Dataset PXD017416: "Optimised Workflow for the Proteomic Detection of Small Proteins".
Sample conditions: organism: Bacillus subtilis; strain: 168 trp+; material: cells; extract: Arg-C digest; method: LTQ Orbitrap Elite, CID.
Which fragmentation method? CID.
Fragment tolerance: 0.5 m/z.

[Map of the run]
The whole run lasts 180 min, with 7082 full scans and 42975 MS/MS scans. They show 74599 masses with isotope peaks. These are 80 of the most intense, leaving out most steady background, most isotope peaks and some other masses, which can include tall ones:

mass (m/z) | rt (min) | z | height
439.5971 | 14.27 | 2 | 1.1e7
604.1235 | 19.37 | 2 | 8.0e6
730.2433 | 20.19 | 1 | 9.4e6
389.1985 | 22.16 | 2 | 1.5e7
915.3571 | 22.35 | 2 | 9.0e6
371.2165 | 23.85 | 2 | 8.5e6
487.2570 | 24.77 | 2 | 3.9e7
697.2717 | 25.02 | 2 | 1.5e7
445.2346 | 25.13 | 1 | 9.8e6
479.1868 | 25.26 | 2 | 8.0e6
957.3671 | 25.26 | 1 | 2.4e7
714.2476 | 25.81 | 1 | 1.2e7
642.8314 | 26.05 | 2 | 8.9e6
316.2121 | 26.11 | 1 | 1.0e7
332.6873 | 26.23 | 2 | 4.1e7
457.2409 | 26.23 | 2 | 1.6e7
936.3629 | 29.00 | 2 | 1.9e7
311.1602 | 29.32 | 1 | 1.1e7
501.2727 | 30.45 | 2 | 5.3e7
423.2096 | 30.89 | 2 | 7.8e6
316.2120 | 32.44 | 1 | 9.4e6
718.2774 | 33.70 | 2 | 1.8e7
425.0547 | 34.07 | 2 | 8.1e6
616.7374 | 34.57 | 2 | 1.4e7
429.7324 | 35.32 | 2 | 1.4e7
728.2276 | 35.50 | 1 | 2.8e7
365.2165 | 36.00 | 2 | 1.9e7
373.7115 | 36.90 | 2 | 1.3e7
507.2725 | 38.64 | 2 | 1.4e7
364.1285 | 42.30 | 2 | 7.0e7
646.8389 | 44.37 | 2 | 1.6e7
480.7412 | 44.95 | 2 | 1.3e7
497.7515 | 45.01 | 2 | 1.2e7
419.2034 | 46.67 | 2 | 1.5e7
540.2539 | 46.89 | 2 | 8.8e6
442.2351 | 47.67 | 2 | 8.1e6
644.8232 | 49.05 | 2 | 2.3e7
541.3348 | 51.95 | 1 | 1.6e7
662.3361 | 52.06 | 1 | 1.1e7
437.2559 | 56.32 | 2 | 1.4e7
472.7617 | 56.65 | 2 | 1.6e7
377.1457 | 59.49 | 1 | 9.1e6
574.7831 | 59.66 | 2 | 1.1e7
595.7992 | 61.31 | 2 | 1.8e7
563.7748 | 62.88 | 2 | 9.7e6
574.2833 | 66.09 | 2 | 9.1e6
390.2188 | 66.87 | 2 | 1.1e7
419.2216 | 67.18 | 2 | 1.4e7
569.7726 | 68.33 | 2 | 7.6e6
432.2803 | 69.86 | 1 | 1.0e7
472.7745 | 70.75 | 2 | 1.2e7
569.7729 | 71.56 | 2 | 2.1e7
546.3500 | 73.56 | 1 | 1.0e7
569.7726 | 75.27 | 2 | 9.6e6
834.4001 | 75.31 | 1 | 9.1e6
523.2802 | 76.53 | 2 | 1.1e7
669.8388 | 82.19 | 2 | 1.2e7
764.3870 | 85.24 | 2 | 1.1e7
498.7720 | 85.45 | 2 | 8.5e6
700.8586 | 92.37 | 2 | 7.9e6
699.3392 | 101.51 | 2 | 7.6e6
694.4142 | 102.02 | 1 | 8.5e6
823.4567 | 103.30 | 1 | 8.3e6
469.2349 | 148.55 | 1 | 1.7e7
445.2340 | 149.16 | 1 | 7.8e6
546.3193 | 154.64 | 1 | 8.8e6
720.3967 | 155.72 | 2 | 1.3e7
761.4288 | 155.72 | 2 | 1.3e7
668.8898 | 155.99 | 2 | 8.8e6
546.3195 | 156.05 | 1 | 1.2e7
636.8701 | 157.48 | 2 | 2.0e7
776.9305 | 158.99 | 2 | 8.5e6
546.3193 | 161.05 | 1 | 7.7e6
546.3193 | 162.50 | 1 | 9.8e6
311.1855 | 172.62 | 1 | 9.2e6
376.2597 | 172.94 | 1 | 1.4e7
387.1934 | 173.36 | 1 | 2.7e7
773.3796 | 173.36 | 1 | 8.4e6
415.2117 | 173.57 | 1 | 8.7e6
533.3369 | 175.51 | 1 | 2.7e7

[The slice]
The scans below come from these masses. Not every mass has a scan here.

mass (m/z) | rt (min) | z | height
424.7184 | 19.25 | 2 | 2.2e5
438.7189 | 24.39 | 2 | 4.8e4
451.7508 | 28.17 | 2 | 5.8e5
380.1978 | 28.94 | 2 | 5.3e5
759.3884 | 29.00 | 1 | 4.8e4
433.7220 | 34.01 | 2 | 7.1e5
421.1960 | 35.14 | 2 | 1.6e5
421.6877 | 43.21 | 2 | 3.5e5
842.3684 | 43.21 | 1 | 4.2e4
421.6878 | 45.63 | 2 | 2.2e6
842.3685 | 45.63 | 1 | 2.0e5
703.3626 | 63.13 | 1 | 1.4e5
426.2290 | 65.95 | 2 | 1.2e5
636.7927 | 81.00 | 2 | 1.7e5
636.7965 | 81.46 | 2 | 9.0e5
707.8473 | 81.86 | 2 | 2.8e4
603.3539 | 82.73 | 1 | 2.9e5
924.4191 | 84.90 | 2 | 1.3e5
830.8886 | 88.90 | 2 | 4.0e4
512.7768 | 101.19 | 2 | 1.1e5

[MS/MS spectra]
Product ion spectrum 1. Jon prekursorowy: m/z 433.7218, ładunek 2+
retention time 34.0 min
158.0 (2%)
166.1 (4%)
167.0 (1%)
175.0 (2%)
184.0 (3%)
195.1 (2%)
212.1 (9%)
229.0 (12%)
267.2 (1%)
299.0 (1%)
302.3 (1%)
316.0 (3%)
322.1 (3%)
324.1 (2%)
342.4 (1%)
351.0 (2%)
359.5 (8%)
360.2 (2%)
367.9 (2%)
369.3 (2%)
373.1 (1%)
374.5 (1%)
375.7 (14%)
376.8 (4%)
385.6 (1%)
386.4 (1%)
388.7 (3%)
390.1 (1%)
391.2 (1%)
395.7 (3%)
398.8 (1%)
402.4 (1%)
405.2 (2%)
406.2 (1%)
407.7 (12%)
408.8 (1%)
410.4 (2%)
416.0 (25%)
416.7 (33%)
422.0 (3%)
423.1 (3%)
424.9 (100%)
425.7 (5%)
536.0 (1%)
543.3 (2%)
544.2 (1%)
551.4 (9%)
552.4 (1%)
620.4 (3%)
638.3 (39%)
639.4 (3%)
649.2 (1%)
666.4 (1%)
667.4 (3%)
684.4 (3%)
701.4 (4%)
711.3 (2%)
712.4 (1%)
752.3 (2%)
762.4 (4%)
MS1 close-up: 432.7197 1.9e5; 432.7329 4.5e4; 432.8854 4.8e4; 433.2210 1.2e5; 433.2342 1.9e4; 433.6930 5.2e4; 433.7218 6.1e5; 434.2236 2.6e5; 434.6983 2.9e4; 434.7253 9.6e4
Call: NNSKVGTF (prob. 0.99)
Interpreted peaks: 166.1 y1 +F; 324.1 y3 +GT; 423.1 y4 +V; 551.4 y5 +K; 638.3 y6 +S; 229.0 b2 +NN; 316.0 b3 +S; 701.4 b7; 620.4 y6-H2O; 212.1 b2-NH3; 684.4 b7-NH3; 424.9 parent-H2O^2; 552.4 y5 M+1; 639.4 y6 M+1

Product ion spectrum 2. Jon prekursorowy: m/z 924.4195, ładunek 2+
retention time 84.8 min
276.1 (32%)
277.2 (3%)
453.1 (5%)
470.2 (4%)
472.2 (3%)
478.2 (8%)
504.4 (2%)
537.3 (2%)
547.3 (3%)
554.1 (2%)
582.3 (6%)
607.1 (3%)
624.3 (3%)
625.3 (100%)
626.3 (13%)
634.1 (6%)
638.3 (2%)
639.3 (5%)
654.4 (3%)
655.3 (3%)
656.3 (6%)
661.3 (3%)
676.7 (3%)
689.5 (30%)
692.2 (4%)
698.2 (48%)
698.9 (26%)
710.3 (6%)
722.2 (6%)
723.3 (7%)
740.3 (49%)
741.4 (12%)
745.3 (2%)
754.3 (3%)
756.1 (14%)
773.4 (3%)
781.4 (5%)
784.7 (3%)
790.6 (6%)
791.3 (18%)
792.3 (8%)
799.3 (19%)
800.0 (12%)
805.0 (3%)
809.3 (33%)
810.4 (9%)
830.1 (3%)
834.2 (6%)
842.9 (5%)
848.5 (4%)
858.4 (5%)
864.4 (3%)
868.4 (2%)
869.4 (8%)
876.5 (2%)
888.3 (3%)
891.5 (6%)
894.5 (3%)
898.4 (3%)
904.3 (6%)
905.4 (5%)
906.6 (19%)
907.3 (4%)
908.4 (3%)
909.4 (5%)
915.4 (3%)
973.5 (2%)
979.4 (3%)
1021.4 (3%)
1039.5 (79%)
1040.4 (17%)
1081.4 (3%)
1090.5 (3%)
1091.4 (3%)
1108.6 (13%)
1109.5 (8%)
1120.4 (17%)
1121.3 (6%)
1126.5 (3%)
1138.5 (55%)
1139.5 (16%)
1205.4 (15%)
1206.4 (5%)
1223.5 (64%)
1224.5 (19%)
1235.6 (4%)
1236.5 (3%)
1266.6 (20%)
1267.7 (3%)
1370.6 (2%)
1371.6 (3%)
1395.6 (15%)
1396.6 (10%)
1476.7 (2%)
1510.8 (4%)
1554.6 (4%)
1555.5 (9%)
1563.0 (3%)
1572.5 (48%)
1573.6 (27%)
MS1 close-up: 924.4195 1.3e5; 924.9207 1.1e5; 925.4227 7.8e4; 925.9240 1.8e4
Call: YSSDEKVLGEDFSDTR (prob. 0.99)
Interpreted peaks: 276.1 y2 +TR; 478.2 y4 +SD; 625.3 y5 +F; 740.3 y6 +D; 869.4 y7 +E; 1039.5 y9 +LG; 1138.5 y10 +V; 1266.6 y11 +K; 1395.6 y12 +E; 698.2 y12^2; 756.1 y13^2 +D; 799.3 y14^2 +S; 842.9 y15^2 +S; 453.1 b4; 582.3 b5 +E; 710.3 b6 +K; 809.3 b7 +V; 979.4 b9 +LG; 1108.6 b10 +E; 1223.5 b11 +D; 1370.6 b12 +F; 1572.5 b14 +SD; 722.2 y6-H2O; 723.3 y6-NH3; 909.4 y8-NH3; 1021.4 y9-H2O; 1120.4 y10-H2O; 689.5 y12-H2O^2; 692.2 b6-H2O; 791.3 b7-H2O; 904.3 b8-H2O; 1090.5 b10-H2O; 1205.4 b11-H2O; 1554.6 b14-H2O; 1555.5 b14-NH3; 554.1 a5; 915.4 parent-H2O^2; 626.3 y5 M+1; 741.4 y6 M+1; 810.4 b7 M+1; 1040.4 y9 M+1; 1109.5 b10 M+1; 1121.3 y10-H2O M+1; 1139.5 y10 M+1; 1224.5 b11 M+1; 1267.7 y11 M+1; 1396.6 y12 M+1; 1573.6 b14 M+1

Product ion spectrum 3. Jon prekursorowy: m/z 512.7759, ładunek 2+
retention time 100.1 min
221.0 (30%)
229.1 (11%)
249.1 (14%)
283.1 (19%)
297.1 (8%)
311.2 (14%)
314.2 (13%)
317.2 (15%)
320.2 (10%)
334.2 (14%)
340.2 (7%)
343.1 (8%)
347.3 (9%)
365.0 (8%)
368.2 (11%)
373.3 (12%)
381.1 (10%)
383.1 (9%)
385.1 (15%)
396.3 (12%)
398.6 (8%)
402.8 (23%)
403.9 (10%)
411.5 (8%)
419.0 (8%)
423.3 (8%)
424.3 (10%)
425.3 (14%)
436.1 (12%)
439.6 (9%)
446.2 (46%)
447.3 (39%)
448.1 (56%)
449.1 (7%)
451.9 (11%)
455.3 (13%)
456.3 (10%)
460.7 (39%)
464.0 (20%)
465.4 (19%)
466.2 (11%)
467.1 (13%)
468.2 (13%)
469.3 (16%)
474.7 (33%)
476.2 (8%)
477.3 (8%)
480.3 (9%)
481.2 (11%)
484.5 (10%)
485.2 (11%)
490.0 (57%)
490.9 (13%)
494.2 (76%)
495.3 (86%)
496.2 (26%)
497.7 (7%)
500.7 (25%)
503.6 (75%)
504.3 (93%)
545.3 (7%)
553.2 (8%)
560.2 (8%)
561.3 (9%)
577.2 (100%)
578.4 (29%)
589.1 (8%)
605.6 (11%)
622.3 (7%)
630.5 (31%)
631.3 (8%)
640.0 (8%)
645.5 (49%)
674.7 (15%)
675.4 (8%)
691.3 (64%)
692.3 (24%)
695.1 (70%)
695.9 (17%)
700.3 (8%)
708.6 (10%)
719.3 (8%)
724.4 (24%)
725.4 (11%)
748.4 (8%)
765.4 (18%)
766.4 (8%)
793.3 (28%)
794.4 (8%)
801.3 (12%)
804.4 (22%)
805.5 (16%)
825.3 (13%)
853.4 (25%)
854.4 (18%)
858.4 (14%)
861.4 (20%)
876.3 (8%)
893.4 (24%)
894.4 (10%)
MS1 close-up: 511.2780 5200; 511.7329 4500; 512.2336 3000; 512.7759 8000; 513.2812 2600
Call: YGLNPYGKL (prob. 0.99)
Interpreted peaks: 317.2 y3 +GKL; 577.2 y5 +PY; 691.3 y6 +N; 804.4 y7 +L; 402.8 y7^2; 861.4 y8 +G; 221.0 b2 +YG; 334.2 b3 +L; 448.1 b4 +N; 545.3 b5 +P; 893.4 b8 +YGK; 748.4 b7-NH3; 876.3 b8-NH3; 503.6 parent-H2O^2; 449.1 b4 M+1; 578.4 y5 M+1; 692.3 y6 M+1; 894.4 b8 M+1

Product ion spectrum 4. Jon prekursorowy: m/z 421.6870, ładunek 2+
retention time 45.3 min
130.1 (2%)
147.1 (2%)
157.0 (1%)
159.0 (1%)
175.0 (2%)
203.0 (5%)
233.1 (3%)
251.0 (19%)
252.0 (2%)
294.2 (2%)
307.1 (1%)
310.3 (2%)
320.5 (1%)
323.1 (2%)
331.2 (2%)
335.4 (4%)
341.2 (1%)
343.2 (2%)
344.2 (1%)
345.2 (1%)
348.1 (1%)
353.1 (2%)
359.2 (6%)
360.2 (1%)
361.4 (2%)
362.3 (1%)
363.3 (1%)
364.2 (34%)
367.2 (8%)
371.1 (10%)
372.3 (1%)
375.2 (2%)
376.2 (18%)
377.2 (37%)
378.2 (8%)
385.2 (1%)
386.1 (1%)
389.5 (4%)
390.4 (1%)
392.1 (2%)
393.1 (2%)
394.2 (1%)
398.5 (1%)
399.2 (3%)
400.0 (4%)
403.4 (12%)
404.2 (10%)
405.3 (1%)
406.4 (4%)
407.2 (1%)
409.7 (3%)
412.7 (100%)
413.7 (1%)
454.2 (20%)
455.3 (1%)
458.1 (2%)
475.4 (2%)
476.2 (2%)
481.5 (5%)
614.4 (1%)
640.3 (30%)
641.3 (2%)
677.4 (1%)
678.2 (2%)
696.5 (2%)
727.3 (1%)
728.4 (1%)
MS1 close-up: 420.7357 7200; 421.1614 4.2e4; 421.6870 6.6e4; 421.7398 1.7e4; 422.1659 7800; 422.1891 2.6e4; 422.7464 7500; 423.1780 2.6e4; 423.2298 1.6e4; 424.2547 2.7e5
Call: N[Deamidated]SWSGYK (prob. 0.99)
Interpreted peaks: 367.2 y3 +GYK; 454.2 y4 +S; 640.3 y5 +W; 364.2 y6^2 +S; 203.0 b2 +N[Deamidated]S; 476.2 b4 +WS; 371.1 b3-H2O; 458.1 b4-H2O; 678.2 b6-H2O; 175.0 a2; 412.7 parent-H2O^2; 372.3 b3-H2O M+1; 455.3 y4 M+1; 641.3 y5 M+1

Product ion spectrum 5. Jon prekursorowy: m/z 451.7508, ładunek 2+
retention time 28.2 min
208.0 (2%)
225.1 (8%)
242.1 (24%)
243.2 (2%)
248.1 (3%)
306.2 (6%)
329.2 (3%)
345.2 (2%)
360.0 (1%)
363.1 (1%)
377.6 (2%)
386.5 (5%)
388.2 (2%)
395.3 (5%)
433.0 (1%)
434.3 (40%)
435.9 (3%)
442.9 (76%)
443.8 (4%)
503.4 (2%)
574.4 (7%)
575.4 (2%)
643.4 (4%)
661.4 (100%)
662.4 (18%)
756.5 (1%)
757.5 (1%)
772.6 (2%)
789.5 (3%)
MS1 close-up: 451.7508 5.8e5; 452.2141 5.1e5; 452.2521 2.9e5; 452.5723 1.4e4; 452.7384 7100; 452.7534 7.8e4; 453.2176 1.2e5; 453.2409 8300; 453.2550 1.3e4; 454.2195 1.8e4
Call: LQSADQIK (prob. 0.99)
Interpreted peaks: 388.2 y3 +QIK; 503.4 y4 +D; 574.4 y5 +A; 661.4 y6 +S; 789.5 y7 +Q; 395.3 y7^2; 242.1 b2 +LQ; 329.2 b3 +S; 756.5 b7; 225.1 b2-NH3; 442.9 parent-H2O^2; 575.4 y5 M+1; 662.4 y6 M+1

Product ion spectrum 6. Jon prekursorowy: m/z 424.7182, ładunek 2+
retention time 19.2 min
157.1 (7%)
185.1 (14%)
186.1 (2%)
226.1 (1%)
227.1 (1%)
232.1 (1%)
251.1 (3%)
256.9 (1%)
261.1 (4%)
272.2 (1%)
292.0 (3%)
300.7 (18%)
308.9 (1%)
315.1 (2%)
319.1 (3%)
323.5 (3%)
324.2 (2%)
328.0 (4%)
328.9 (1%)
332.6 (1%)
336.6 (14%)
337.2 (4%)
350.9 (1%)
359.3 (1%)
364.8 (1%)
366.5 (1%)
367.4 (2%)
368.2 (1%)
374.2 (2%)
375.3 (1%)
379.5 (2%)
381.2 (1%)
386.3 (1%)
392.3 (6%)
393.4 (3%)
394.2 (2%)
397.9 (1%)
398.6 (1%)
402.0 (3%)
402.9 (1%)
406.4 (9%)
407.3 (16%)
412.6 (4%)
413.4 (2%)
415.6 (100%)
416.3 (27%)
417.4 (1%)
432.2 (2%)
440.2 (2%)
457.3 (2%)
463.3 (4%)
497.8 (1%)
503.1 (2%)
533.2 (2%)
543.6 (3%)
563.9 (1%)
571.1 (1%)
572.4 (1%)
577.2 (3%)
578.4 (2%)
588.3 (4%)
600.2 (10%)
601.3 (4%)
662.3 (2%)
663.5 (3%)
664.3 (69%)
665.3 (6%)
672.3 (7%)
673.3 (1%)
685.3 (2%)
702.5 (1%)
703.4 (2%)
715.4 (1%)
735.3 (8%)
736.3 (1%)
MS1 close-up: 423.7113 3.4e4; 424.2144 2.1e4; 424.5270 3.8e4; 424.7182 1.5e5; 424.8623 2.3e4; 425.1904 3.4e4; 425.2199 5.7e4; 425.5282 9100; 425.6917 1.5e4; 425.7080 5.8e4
Call: LASNAMNK (prob. 0.99)
Interpreted peaks: 261.1 y2 +NK; 392.3 y3 +M; 463.3 y4 +A; 577.2 y5 +N; 664.3 y6 +S; 735.3 y7 +A; 185.1 b2 +LA; 588.3 b6; 440.2 b5-NH3; 685.3 b7-NH3; 157.1 a2; 415.6 parent-H2O^2; 578.4 y5 M+1; 665.3 y6 M+1; 736.3 y7 M+1

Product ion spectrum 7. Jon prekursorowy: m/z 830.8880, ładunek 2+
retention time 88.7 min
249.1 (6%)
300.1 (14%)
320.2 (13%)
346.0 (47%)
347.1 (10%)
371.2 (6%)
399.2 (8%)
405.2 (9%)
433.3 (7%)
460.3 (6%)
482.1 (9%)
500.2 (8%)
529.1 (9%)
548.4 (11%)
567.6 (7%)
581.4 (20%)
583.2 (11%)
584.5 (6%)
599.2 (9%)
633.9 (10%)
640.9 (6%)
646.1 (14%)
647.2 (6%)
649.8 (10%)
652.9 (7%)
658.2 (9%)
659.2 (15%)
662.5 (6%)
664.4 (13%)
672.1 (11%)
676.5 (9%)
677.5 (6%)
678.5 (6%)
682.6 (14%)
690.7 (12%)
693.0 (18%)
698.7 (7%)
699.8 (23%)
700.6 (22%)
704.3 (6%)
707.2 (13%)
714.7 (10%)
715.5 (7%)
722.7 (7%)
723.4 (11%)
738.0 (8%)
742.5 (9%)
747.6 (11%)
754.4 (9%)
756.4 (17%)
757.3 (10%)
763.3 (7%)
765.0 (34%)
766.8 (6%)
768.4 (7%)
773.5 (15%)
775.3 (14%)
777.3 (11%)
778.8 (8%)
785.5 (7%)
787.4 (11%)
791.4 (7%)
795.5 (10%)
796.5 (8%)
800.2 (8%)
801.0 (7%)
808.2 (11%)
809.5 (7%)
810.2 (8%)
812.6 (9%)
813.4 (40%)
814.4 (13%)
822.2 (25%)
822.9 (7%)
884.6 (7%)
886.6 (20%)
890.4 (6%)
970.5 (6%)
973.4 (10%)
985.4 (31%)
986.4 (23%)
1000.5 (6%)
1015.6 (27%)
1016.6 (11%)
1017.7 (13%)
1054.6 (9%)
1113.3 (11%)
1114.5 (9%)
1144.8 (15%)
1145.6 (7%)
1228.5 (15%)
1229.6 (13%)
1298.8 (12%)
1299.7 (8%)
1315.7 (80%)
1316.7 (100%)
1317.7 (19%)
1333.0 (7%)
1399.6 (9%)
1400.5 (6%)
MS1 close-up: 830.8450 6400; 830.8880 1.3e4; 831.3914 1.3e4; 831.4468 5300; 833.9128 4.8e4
Call: VYGIDKPLEEGNPDD (prob. 0.99)
Interpreted peaks: 249.1 y2 +DD; 346.0 y3 +P; 460.3 y4 +N; 646.1 y6 +EG; 775.3 y7 +E; 985.4 y9 +PL; 1113.3 y10 +K; 1228.5 y11 +D; 699.8 y13^2 +GI; 320.2 b3 +VYG; 433.3 b4 +I; 548.4 b5 +D; 676.5 b6 +K; 773.5 b7 +P; 886.6 b8 +L; 1015.6 b9 +E; 1144.8 b10 +E; 1315.7 b12 +GN; 500.2 y5-NH3; 756.4 b7-NH3; 405.2 a4; 822.2 parent-H2O^2; 647.2 y6 M+1; 757.3 b7-NH3 M+1; 986.4 y9 M+1; 1016.6 b9 M+1; 1114.5 y10 M+1; 1145.6 b10 M+1; 1229.6 y11 M+1

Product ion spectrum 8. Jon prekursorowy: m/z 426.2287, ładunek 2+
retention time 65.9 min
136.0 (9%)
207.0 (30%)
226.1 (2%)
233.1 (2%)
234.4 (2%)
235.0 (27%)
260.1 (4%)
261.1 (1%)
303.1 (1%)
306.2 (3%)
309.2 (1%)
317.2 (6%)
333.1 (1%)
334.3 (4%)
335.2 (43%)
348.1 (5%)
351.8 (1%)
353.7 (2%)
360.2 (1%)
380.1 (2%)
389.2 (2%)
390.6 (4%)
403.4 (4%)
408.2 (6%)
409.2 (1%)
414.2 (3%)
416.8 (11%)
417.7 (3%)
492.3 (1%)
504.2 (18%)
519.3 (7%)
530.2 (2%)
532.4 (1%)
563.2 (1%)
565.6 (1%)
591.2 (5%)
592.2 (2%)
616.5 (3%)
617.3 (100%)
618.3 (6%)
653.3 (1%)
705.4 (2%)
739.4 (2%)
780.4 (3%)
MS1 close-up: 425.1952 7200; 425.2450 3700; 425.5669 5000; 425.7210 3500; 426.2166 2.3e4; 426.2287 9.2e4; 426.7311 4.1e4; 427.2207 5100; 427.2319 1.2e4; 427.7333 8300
Call: AYIDEIK (prob. 0.99)
Interpreted peaks: 260.1 y2 +IK; 389.2 y3 +E; 504.2 y4 +D; 617.3 y5 +I; 780.4 y6 +Y; 390.6 y6^2; 235.0 b2 +AY; 348.1 b3 +I; 592.2 b5 +DE; 705.4 b6 +I; 207.0 a2; 416.8 parent-H2O^2; 136.0 imm Y; 618.3 y5 M+1

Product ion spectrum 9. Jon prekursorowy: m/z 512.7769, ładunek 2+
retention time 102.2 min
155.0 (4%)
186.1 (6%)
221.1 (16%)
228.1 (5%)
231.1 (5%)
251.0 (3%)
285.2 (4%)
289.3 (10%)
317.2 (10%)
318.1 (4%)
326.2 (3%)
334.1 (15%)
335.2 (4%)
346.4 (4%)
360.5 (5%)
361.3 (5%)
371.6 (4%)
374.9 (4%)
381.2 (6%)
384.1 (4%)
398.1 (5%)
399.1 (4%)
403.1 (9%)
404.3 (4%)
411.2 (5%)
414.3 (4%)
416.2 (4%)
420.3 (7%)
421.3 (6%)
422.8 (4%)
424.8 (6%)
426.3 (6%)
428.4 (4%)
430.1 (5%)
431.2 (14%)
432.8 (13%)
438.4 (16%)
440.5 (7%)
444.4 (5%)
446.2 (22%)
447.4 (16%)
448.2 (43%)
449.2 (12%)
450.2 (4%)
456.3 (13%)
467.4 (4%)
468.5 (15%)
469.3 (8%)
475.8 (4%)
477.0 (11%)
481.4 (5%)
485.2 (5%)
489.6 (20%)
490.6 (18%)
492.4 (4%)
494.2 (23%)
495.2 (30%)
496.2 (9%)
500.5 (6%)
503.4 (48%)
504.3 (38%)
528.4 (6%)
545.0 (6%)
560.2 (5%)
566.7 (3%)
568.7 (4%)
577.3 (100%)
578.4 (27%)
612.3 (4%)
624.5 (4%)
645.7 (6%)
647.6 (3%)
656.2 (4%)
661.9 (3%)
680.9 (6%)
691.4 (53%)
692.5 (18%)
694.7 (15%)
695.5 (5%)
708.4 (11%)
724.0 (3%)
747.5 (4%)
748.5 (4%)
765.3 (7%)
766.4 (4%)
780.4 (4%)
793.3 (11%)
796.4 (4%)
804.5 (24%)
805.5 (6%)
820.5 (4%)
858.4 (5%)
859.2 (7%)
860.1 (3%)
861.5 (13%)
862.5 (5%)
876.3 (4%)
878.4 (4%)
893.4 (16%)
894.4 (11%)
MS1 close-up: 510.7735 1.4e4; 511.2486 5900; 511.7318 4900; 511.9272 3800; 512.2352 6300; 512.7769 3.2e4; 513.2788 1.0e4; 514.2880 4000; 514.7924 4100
Same precursor as scan 3, but 2 min later. Recurring here: scan 3's b3, b4, b8, y3, y5, y6, y7 and y8.
Call: YGLNPYGKL (prob. 0.99)
Interpreted peaks: 317.2 y3 +GKL; 577.3 y5 +PY; 289.3 y5^2; 691.4 y6 +N; 804.5 y7 +L; 861.5 y8 +G; 221.1 b2 +YG; 334.1 b3 +L; 448.2 b4 +N; 708.4 b6 +PY; 765.3 b7 +G; 893.4 b8 +K; 560.2 y5-NH3; 431.2 b4-NH3 or y8^2; 503.4 parent-H2O^2; 449.2 b4 M+1; 578.4 y5 M+1; 692.5 y6 M+1; 766.4 b7 M+1; 805.5 y7 M+1; 862.5 y8 M+1; 894.4 b8 M+1

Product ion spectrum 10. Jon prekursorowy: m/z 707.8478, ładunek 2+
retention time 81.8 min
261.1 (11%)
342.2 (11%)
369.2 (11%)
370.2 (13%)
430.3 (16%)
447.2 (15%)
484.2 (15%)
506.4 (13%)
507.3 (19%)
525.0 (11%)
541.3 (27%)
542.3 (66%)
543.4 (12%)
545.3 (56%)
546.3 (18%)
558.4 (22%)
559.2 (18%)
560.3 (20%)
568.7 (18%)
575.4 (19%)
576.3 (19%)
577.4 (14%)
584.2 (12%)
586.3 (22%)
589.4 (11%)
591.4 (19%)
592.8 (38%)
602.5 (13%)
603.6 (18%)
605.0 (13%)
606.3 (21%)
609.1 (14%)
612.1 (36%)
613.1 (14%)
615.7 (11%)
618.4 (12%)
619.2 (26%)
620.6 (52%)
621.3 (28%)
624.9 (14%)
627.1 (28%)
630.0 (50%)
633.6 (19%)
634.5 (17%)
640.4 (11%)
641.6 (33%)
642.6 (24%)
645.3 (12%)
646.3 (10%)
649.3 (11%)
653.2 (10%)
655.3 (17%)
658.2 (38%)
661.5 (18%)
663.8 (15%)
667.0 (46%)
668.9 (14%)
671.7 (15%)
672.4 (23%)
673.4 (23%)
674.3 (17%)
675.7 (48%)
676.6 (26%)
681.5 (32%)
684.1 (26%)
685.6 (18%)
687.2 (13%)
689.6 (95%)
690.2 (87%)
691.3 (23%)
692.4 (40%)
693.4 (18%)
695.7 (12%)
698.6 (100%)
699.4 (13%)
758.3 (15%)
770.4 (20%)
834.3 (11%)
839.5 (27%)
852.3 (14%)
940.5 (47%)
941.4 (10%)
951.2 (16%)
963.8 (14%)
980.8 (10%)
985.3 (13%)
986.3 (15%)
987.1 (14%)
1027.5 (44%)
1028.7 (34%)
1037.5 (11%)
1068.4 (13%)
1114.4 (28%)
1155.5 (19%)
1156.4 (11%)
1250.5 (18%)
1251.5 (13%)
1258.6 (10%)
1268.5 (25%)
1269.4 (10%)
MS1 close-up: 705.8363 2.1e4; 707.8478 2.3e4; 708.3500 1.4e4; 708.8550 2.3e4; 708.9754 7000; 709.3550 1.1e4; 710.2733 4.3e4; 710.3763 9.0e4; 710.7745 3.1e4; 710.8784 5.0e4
Call: VGSGSSTM[Oxidation]FN[Deamidated]GIIK (prob. 0.99)
Interpreted peaks: 430.3 y4; 545.3 y5 +N[Deamidated]; 692.4 y6 +F; 839.5 y7 +M[Oxidation]; 940.5 y8 +T; 1027.5 y9 +S; 586.3 y11^2 +GS; 1258.6 y12 +S; 630.0 y12^2; 658.2 y13^2 +G; 985.3 b10; 1155.5 b12 +GI; 1268.5 b13 +I; 370.2 b5-H2O; 852.3 b9-H2O; 1250.5 b13-H2O; 447.2 a6; 698.6 parent-H2O^2; 546.3 y5 M+1; 693.4 y6 M+1; 941.4 y8 M+1; 1028.7 y9 M+1; 1156.4 b12 M+1; 1251.5 b13-H2O M+1; 1269.4 b13 M+1

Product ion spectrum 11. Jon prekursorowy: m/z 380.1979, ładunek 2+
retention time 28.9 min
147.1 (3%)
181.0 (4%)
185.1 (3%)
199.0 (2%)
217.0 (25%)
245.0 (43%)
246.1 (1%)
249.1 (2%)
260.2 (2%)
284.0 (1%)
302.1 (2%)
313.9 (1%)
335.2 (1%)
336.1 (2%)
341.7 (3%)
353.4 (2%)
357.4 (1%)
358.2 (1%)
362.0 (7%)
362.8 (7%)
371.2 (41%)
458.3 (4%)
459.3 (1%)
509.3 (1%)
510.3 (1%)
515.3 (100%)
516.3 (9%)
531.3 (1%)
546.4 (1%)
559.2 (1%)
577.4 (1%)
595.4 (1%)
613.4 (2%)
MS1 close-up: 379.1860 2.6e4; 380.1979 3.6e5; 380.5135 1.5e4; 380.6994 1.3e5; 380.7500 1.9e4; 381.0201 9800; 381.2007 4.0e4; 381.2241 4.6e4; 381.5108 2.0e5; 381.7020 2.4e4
Call: DEGPTLK (prob. 0.90)
Interpreted peaks: 147.1 y1 +K; 458.3 y4 +PTL; 515.3 y5 +G; 245.0 b2 +DE; 302.1 b3 +G; 613.4 b6 +PTL; 217.0 a2; 371.2 parent-H2O^2; 459.3 y4 M+1; 516.3 y5 M+1

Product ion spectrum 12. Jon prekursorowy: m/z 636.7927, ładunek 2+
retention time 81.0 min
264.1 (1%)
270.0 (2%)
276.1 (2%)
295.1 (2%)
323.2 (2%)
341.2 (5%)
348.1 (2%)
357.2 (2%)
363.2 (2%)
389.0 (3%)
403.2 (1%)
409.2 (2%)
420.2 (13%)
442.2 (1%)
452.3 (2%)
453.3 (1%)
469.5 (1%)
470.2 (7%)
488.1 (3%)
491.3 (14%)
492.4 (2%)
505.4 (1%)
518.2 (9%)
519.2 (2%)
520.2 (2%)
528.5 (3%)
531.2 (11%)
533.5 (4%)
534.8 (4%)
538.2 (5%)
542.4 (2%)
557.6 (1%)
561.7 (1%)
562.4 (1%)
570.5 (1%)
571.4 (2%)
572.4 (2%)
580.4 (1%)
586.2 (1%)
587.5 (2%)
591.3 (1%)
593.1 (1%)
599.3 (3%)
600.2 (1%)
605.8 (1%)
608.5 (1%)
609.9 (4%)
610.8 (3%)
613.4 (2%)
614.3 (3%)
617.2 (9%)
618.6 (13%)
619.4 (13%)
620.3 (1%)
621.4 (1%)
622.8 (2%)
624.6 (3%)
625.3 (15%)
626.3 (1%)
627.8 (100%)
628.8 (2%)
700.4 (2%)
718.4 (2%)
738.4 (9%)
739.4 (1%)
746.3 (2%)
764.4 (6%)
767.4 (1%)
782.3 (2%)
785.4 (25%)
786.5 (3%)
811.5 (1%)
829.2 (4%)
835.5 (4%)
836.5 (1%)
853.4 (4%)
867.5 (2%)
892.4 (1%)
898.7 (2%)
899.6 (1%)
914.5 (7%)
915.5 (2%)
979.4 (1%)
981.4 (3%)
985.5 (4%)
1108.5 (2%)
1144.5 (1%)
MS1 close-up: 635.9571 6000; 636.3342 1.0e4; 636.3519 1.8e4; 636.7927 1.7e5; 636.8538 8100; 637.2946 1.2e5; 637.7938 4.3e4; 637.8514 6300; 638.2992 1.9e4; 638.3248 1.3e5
Call: EGTAEFFAGSTR (prob. 0.90)
Interpreted peaks: 363.2 y3 +STR; 420.2 y4 +G; 491.3 y5 +A; 785.4 y7 +FF; 914.5 y8 +E; 985.5 y9 +A; 488.1 b5; 853.4 b8 +FFA; 341.2 b4-H2O; 470.2 b5-H2O; 617.2 b6-H2O; 764.4 b7-H2O; 835.5 b8-H2O; 627.8 parent-H2O^2; 492.4 y5 M+1; 786.5 y7 M+1; 836.5 b8-H2O M+1; 915.5 y8 M+1

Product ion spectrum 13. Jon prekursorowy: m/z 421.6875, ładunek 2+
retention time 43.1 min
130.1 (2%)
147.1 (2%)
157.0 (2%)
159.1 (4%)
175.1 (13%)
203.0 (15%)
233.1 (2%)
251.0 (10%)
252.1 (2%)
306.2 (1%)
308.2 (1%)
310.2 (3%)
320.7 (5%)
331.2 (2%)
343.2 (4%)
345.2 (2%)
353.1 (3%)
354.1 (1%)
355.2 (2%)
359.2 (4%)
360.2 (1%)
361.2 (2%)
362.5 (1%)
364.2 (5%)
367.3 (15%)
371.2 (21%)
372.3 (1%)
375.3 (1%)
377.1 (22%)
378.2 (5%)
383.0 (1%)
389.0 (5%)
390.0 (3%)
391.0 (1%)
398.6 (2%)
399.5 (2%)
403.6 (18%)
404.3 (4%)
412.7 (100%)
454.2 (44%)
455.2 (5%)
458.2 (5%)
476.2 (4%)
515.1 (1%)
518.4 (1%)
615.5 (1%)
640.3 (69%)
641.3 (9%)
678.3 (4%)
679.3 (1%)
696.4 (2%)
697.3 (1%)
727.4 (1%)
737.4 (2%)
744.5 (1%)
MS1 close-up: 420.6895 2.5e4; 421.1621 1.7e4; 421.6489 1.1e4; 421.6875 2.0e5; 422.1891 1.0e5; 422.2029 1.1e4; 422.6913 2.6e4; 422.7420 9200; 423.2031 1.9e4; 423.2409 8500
Same precursor as scan 4, but 2 min earlier. The peaks in common include that scan's b2, b4, y3, y4, y5 and y6^2.
Call: N[Deamidated]SWSGYK (prob. 0.99)
Interpreted peaks: 310.2 y2 +YK; 367.3 y3 +G; 454.2 y4 +S; 640.3 y5 +W; 320.7 y5^2; 364.2 y6^2 +S; 203.0 b2 +N[Deamidated]S; 389.0 b3 +W; 476.2 b4 +S; 696.4 b6 +GY; 371.2 b3-H2O; 458.2 b4-H2O; 678.3 b6-H2O; 175.1 a2; 412.7 parent-H2O^2; 159.1 imm W; 372.3 b3-H2O M+1; 455.2 y4 M+1; 641.3 y5 M+1; 697.3 b6 M+1

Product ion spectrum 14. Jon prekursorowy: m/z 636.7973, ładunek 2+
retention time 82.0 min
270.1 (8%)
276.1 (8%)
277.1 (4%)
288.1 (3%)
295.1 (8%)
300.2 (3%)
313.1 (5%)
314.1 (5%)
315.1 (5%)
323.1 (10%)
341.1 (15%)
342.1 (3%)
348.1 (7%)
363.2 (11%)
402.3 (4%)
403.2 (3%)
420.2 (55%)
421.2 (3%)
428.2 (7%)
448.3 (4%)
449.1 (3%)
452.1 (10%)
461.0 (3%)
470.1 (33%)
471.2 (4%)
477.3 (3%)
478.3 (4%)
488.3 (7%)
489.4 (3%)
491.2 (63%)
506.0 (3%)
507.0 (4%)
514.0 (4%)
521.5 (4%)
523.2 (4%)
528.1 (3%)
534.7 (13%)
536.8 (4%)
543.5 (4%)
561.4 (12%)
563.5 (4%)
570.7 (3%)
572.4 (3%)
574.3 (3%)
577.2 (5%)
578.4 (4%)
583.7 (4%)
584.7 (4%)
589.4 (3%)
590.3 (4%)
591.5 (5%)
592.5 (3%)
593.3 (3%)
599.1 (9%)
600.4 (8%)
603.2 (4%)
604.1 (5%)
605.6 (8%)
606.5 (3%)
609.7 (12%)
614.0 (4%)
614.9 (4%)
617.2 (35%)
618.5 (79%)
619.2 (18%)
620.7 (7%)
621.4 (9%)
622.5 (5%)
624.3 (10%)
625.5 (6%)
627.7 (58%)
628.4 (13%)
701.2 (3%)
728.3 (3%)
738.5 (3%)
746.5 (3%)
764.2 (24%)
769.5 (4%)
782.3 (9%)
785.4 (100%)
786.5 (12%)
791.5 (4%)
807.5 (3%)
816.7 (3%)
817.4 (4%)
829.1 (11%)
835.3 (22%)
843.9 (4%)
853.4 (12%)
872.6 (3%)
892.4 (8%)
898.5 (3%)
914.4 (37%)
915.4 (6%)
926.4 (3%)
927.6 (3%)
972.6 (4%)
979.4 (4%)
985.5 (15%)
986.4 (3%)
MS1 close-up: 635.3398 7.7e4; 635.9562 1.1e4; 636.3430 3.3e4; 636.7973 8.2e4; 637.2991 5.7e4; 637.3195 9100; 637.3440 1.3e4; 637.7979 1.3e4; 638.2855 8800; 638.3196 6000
Same precursor as scan 12. The peaks in common include that scan's b5, b8, y3, y4, y5, y7, y8 and y9.
Call: EGTAEFFAGSTR (prob. 0.99)
Interpreted peaks: 276.1 y2 +TR; 363.2 y3 +S; 420.2 y4 +G; 491.2 y5 +A; 785.4 y7 +FF; 914.4 y8 +E; 985.5 y9 +A; 288.1 b3 +EGT; 488.3 b5 +AE; 782.3 b7 +FF; 853.4 b8 +A; 270.1 b3-H2O; 341.1 b4-H2O; 470.1 b5-H2O; 617.2 b6-H2O; 764.2 b7-H2O; 835.3 b8-H2O; 892.4 b9-H2O; 979.4 b10-H2O; 627.7 parent-H2O^2; 421.2 y4 M+1; 471.2 b5-H2O M+1; 489.4 b5 M+1; 786.5 y7 M+1; 915.4 y8 M+1; 986.4 y9 M+1

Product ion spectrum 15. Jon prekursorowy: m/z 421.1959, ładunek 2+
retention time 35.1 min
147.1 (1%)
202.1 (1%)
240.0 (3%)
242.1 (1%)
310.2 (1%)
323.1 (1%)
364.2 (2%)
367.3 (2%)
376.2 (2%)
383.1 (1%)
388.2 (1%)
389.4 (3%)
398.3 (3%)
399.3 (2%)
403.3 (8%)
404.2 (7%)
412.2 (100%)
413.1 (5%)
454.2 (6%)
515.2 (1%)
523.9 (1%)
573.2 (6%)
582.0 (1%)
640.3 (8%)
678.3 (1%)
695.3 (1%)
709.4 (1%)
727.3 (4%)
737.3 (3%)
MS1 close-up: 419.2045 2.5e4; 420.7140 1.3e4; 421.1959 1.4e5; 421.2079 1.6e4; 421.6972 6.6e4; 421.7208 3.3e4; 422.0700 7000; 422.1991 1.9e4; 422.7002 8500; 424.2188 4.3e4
Against scan 4, the neutral mass is about 0.98 Da lighter. Shared peaks include scan 4's y3, y4 and y5.
Call: NSWSGYK (prob. 0.99)
Interpreted peaks: 147.1 y1 +K; 310.2 y2 +Y; 367.3 y3 +G; 454.2 y4 +S; 640.3 y5 +W; 727.3 y6 +S; 695.3 b6; 412.2 parent-H2O^2

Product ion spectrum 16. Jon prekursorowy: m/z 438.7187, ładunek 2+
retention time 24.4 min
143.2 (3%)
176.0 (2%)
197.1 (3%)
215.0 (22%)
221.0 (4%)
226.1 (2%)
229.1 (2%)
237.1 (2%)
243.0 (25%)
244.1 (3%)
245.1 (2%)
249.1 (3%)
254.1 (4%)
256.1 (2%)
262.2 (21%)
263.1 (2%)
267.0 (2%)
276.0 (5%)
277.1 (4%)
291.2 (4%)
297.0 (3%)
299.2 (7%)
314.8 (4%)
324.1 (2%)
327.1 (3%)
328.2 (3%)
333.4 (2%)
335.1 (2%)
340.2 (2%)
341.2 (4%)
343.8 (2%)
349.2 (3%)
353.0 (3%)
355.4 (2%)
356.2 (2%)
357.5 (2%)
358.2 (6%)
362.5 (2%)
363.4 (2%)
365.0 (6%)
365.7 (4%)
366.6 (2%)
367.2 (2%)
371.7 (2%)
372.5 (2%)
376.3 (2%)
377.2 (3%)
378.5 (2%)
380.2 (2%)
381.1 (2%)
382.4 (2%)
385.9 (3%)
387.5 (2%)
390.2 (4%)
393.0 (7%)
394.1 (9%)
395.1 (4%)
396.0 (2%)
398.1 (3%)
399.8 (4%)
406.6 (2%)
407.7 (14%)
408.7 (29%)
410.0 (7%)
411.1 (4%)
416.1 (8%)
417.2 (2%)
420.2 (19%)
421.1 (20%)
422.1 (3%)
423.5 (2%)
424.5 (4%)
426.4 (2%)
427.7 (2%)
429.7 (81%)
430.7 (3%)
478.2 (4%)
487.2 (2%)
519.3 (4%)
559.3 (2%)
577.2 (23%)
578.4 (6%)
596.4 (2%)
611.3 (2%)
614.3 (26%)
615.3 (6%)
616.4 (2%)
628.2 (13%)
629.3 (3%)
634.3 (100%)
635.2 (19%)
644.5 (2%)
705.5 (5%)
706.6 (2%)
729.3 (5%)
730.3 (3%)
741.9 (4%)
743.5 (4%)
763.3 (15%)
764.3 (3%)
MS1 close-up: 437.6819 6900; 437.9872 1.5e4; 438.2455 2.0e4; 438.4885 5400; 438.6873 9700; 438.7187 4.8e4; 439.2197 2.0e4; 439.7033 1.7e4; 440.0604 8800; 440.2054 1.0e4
Call: LEDEVSGK (prob. 0.99)
Interpreted peaks: 291.2 y3 +SGK; 390.2 y4 +V; 519.3 y5 +E; 634.3 y6 +D; 763.3 y7 +E; 243.0 b2 +LE; 358.2 b3 +D; 340.2 b3-H2O; 215.0 a2; 429.7 parent-H2O^2; 635.2 y6 M+1; 764.3 y7 M+1

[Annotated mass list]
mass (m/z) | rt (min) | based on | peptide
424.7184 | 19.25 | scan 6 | LASNAMNK
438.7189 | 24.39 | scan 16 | LEDEVSGK
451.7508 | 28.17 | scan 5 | LQSADQIK
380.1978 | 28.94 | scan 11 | DEGPTLK
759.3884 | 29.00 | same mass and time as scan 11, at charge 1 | DEGPTLK
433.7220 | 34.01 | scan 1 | NNSKVGTF
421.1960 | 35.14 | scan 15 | NSWSGYK
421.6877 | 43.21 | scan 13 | N[Deamidated]SWSGYK
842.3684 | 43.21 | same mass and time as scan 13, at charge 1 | N[Deamidated]SWSGYK
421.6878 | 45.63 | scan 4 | N[Deamidated]SWSGYK
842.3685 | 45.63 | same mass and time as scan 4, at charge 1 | N[Deamidated]SWSGYK
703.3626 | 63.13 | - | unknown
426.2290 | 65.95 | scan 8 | AYIDEIK
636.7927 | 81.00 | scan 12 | EGTAEFFAGSTR
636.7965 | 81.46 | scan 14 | EGTAEFFAGSTR
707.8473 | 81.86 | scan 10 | VGSGSSTM[Oxidation]FN[Deamidated]GIIK
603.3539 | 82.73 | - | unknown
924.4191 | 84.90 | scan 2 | YSSDEKVLGEDFSDTR
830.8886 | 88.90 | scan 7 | VYGIDKPLEEGNPDD
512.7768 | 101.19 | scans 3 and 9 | YGLNPYGKL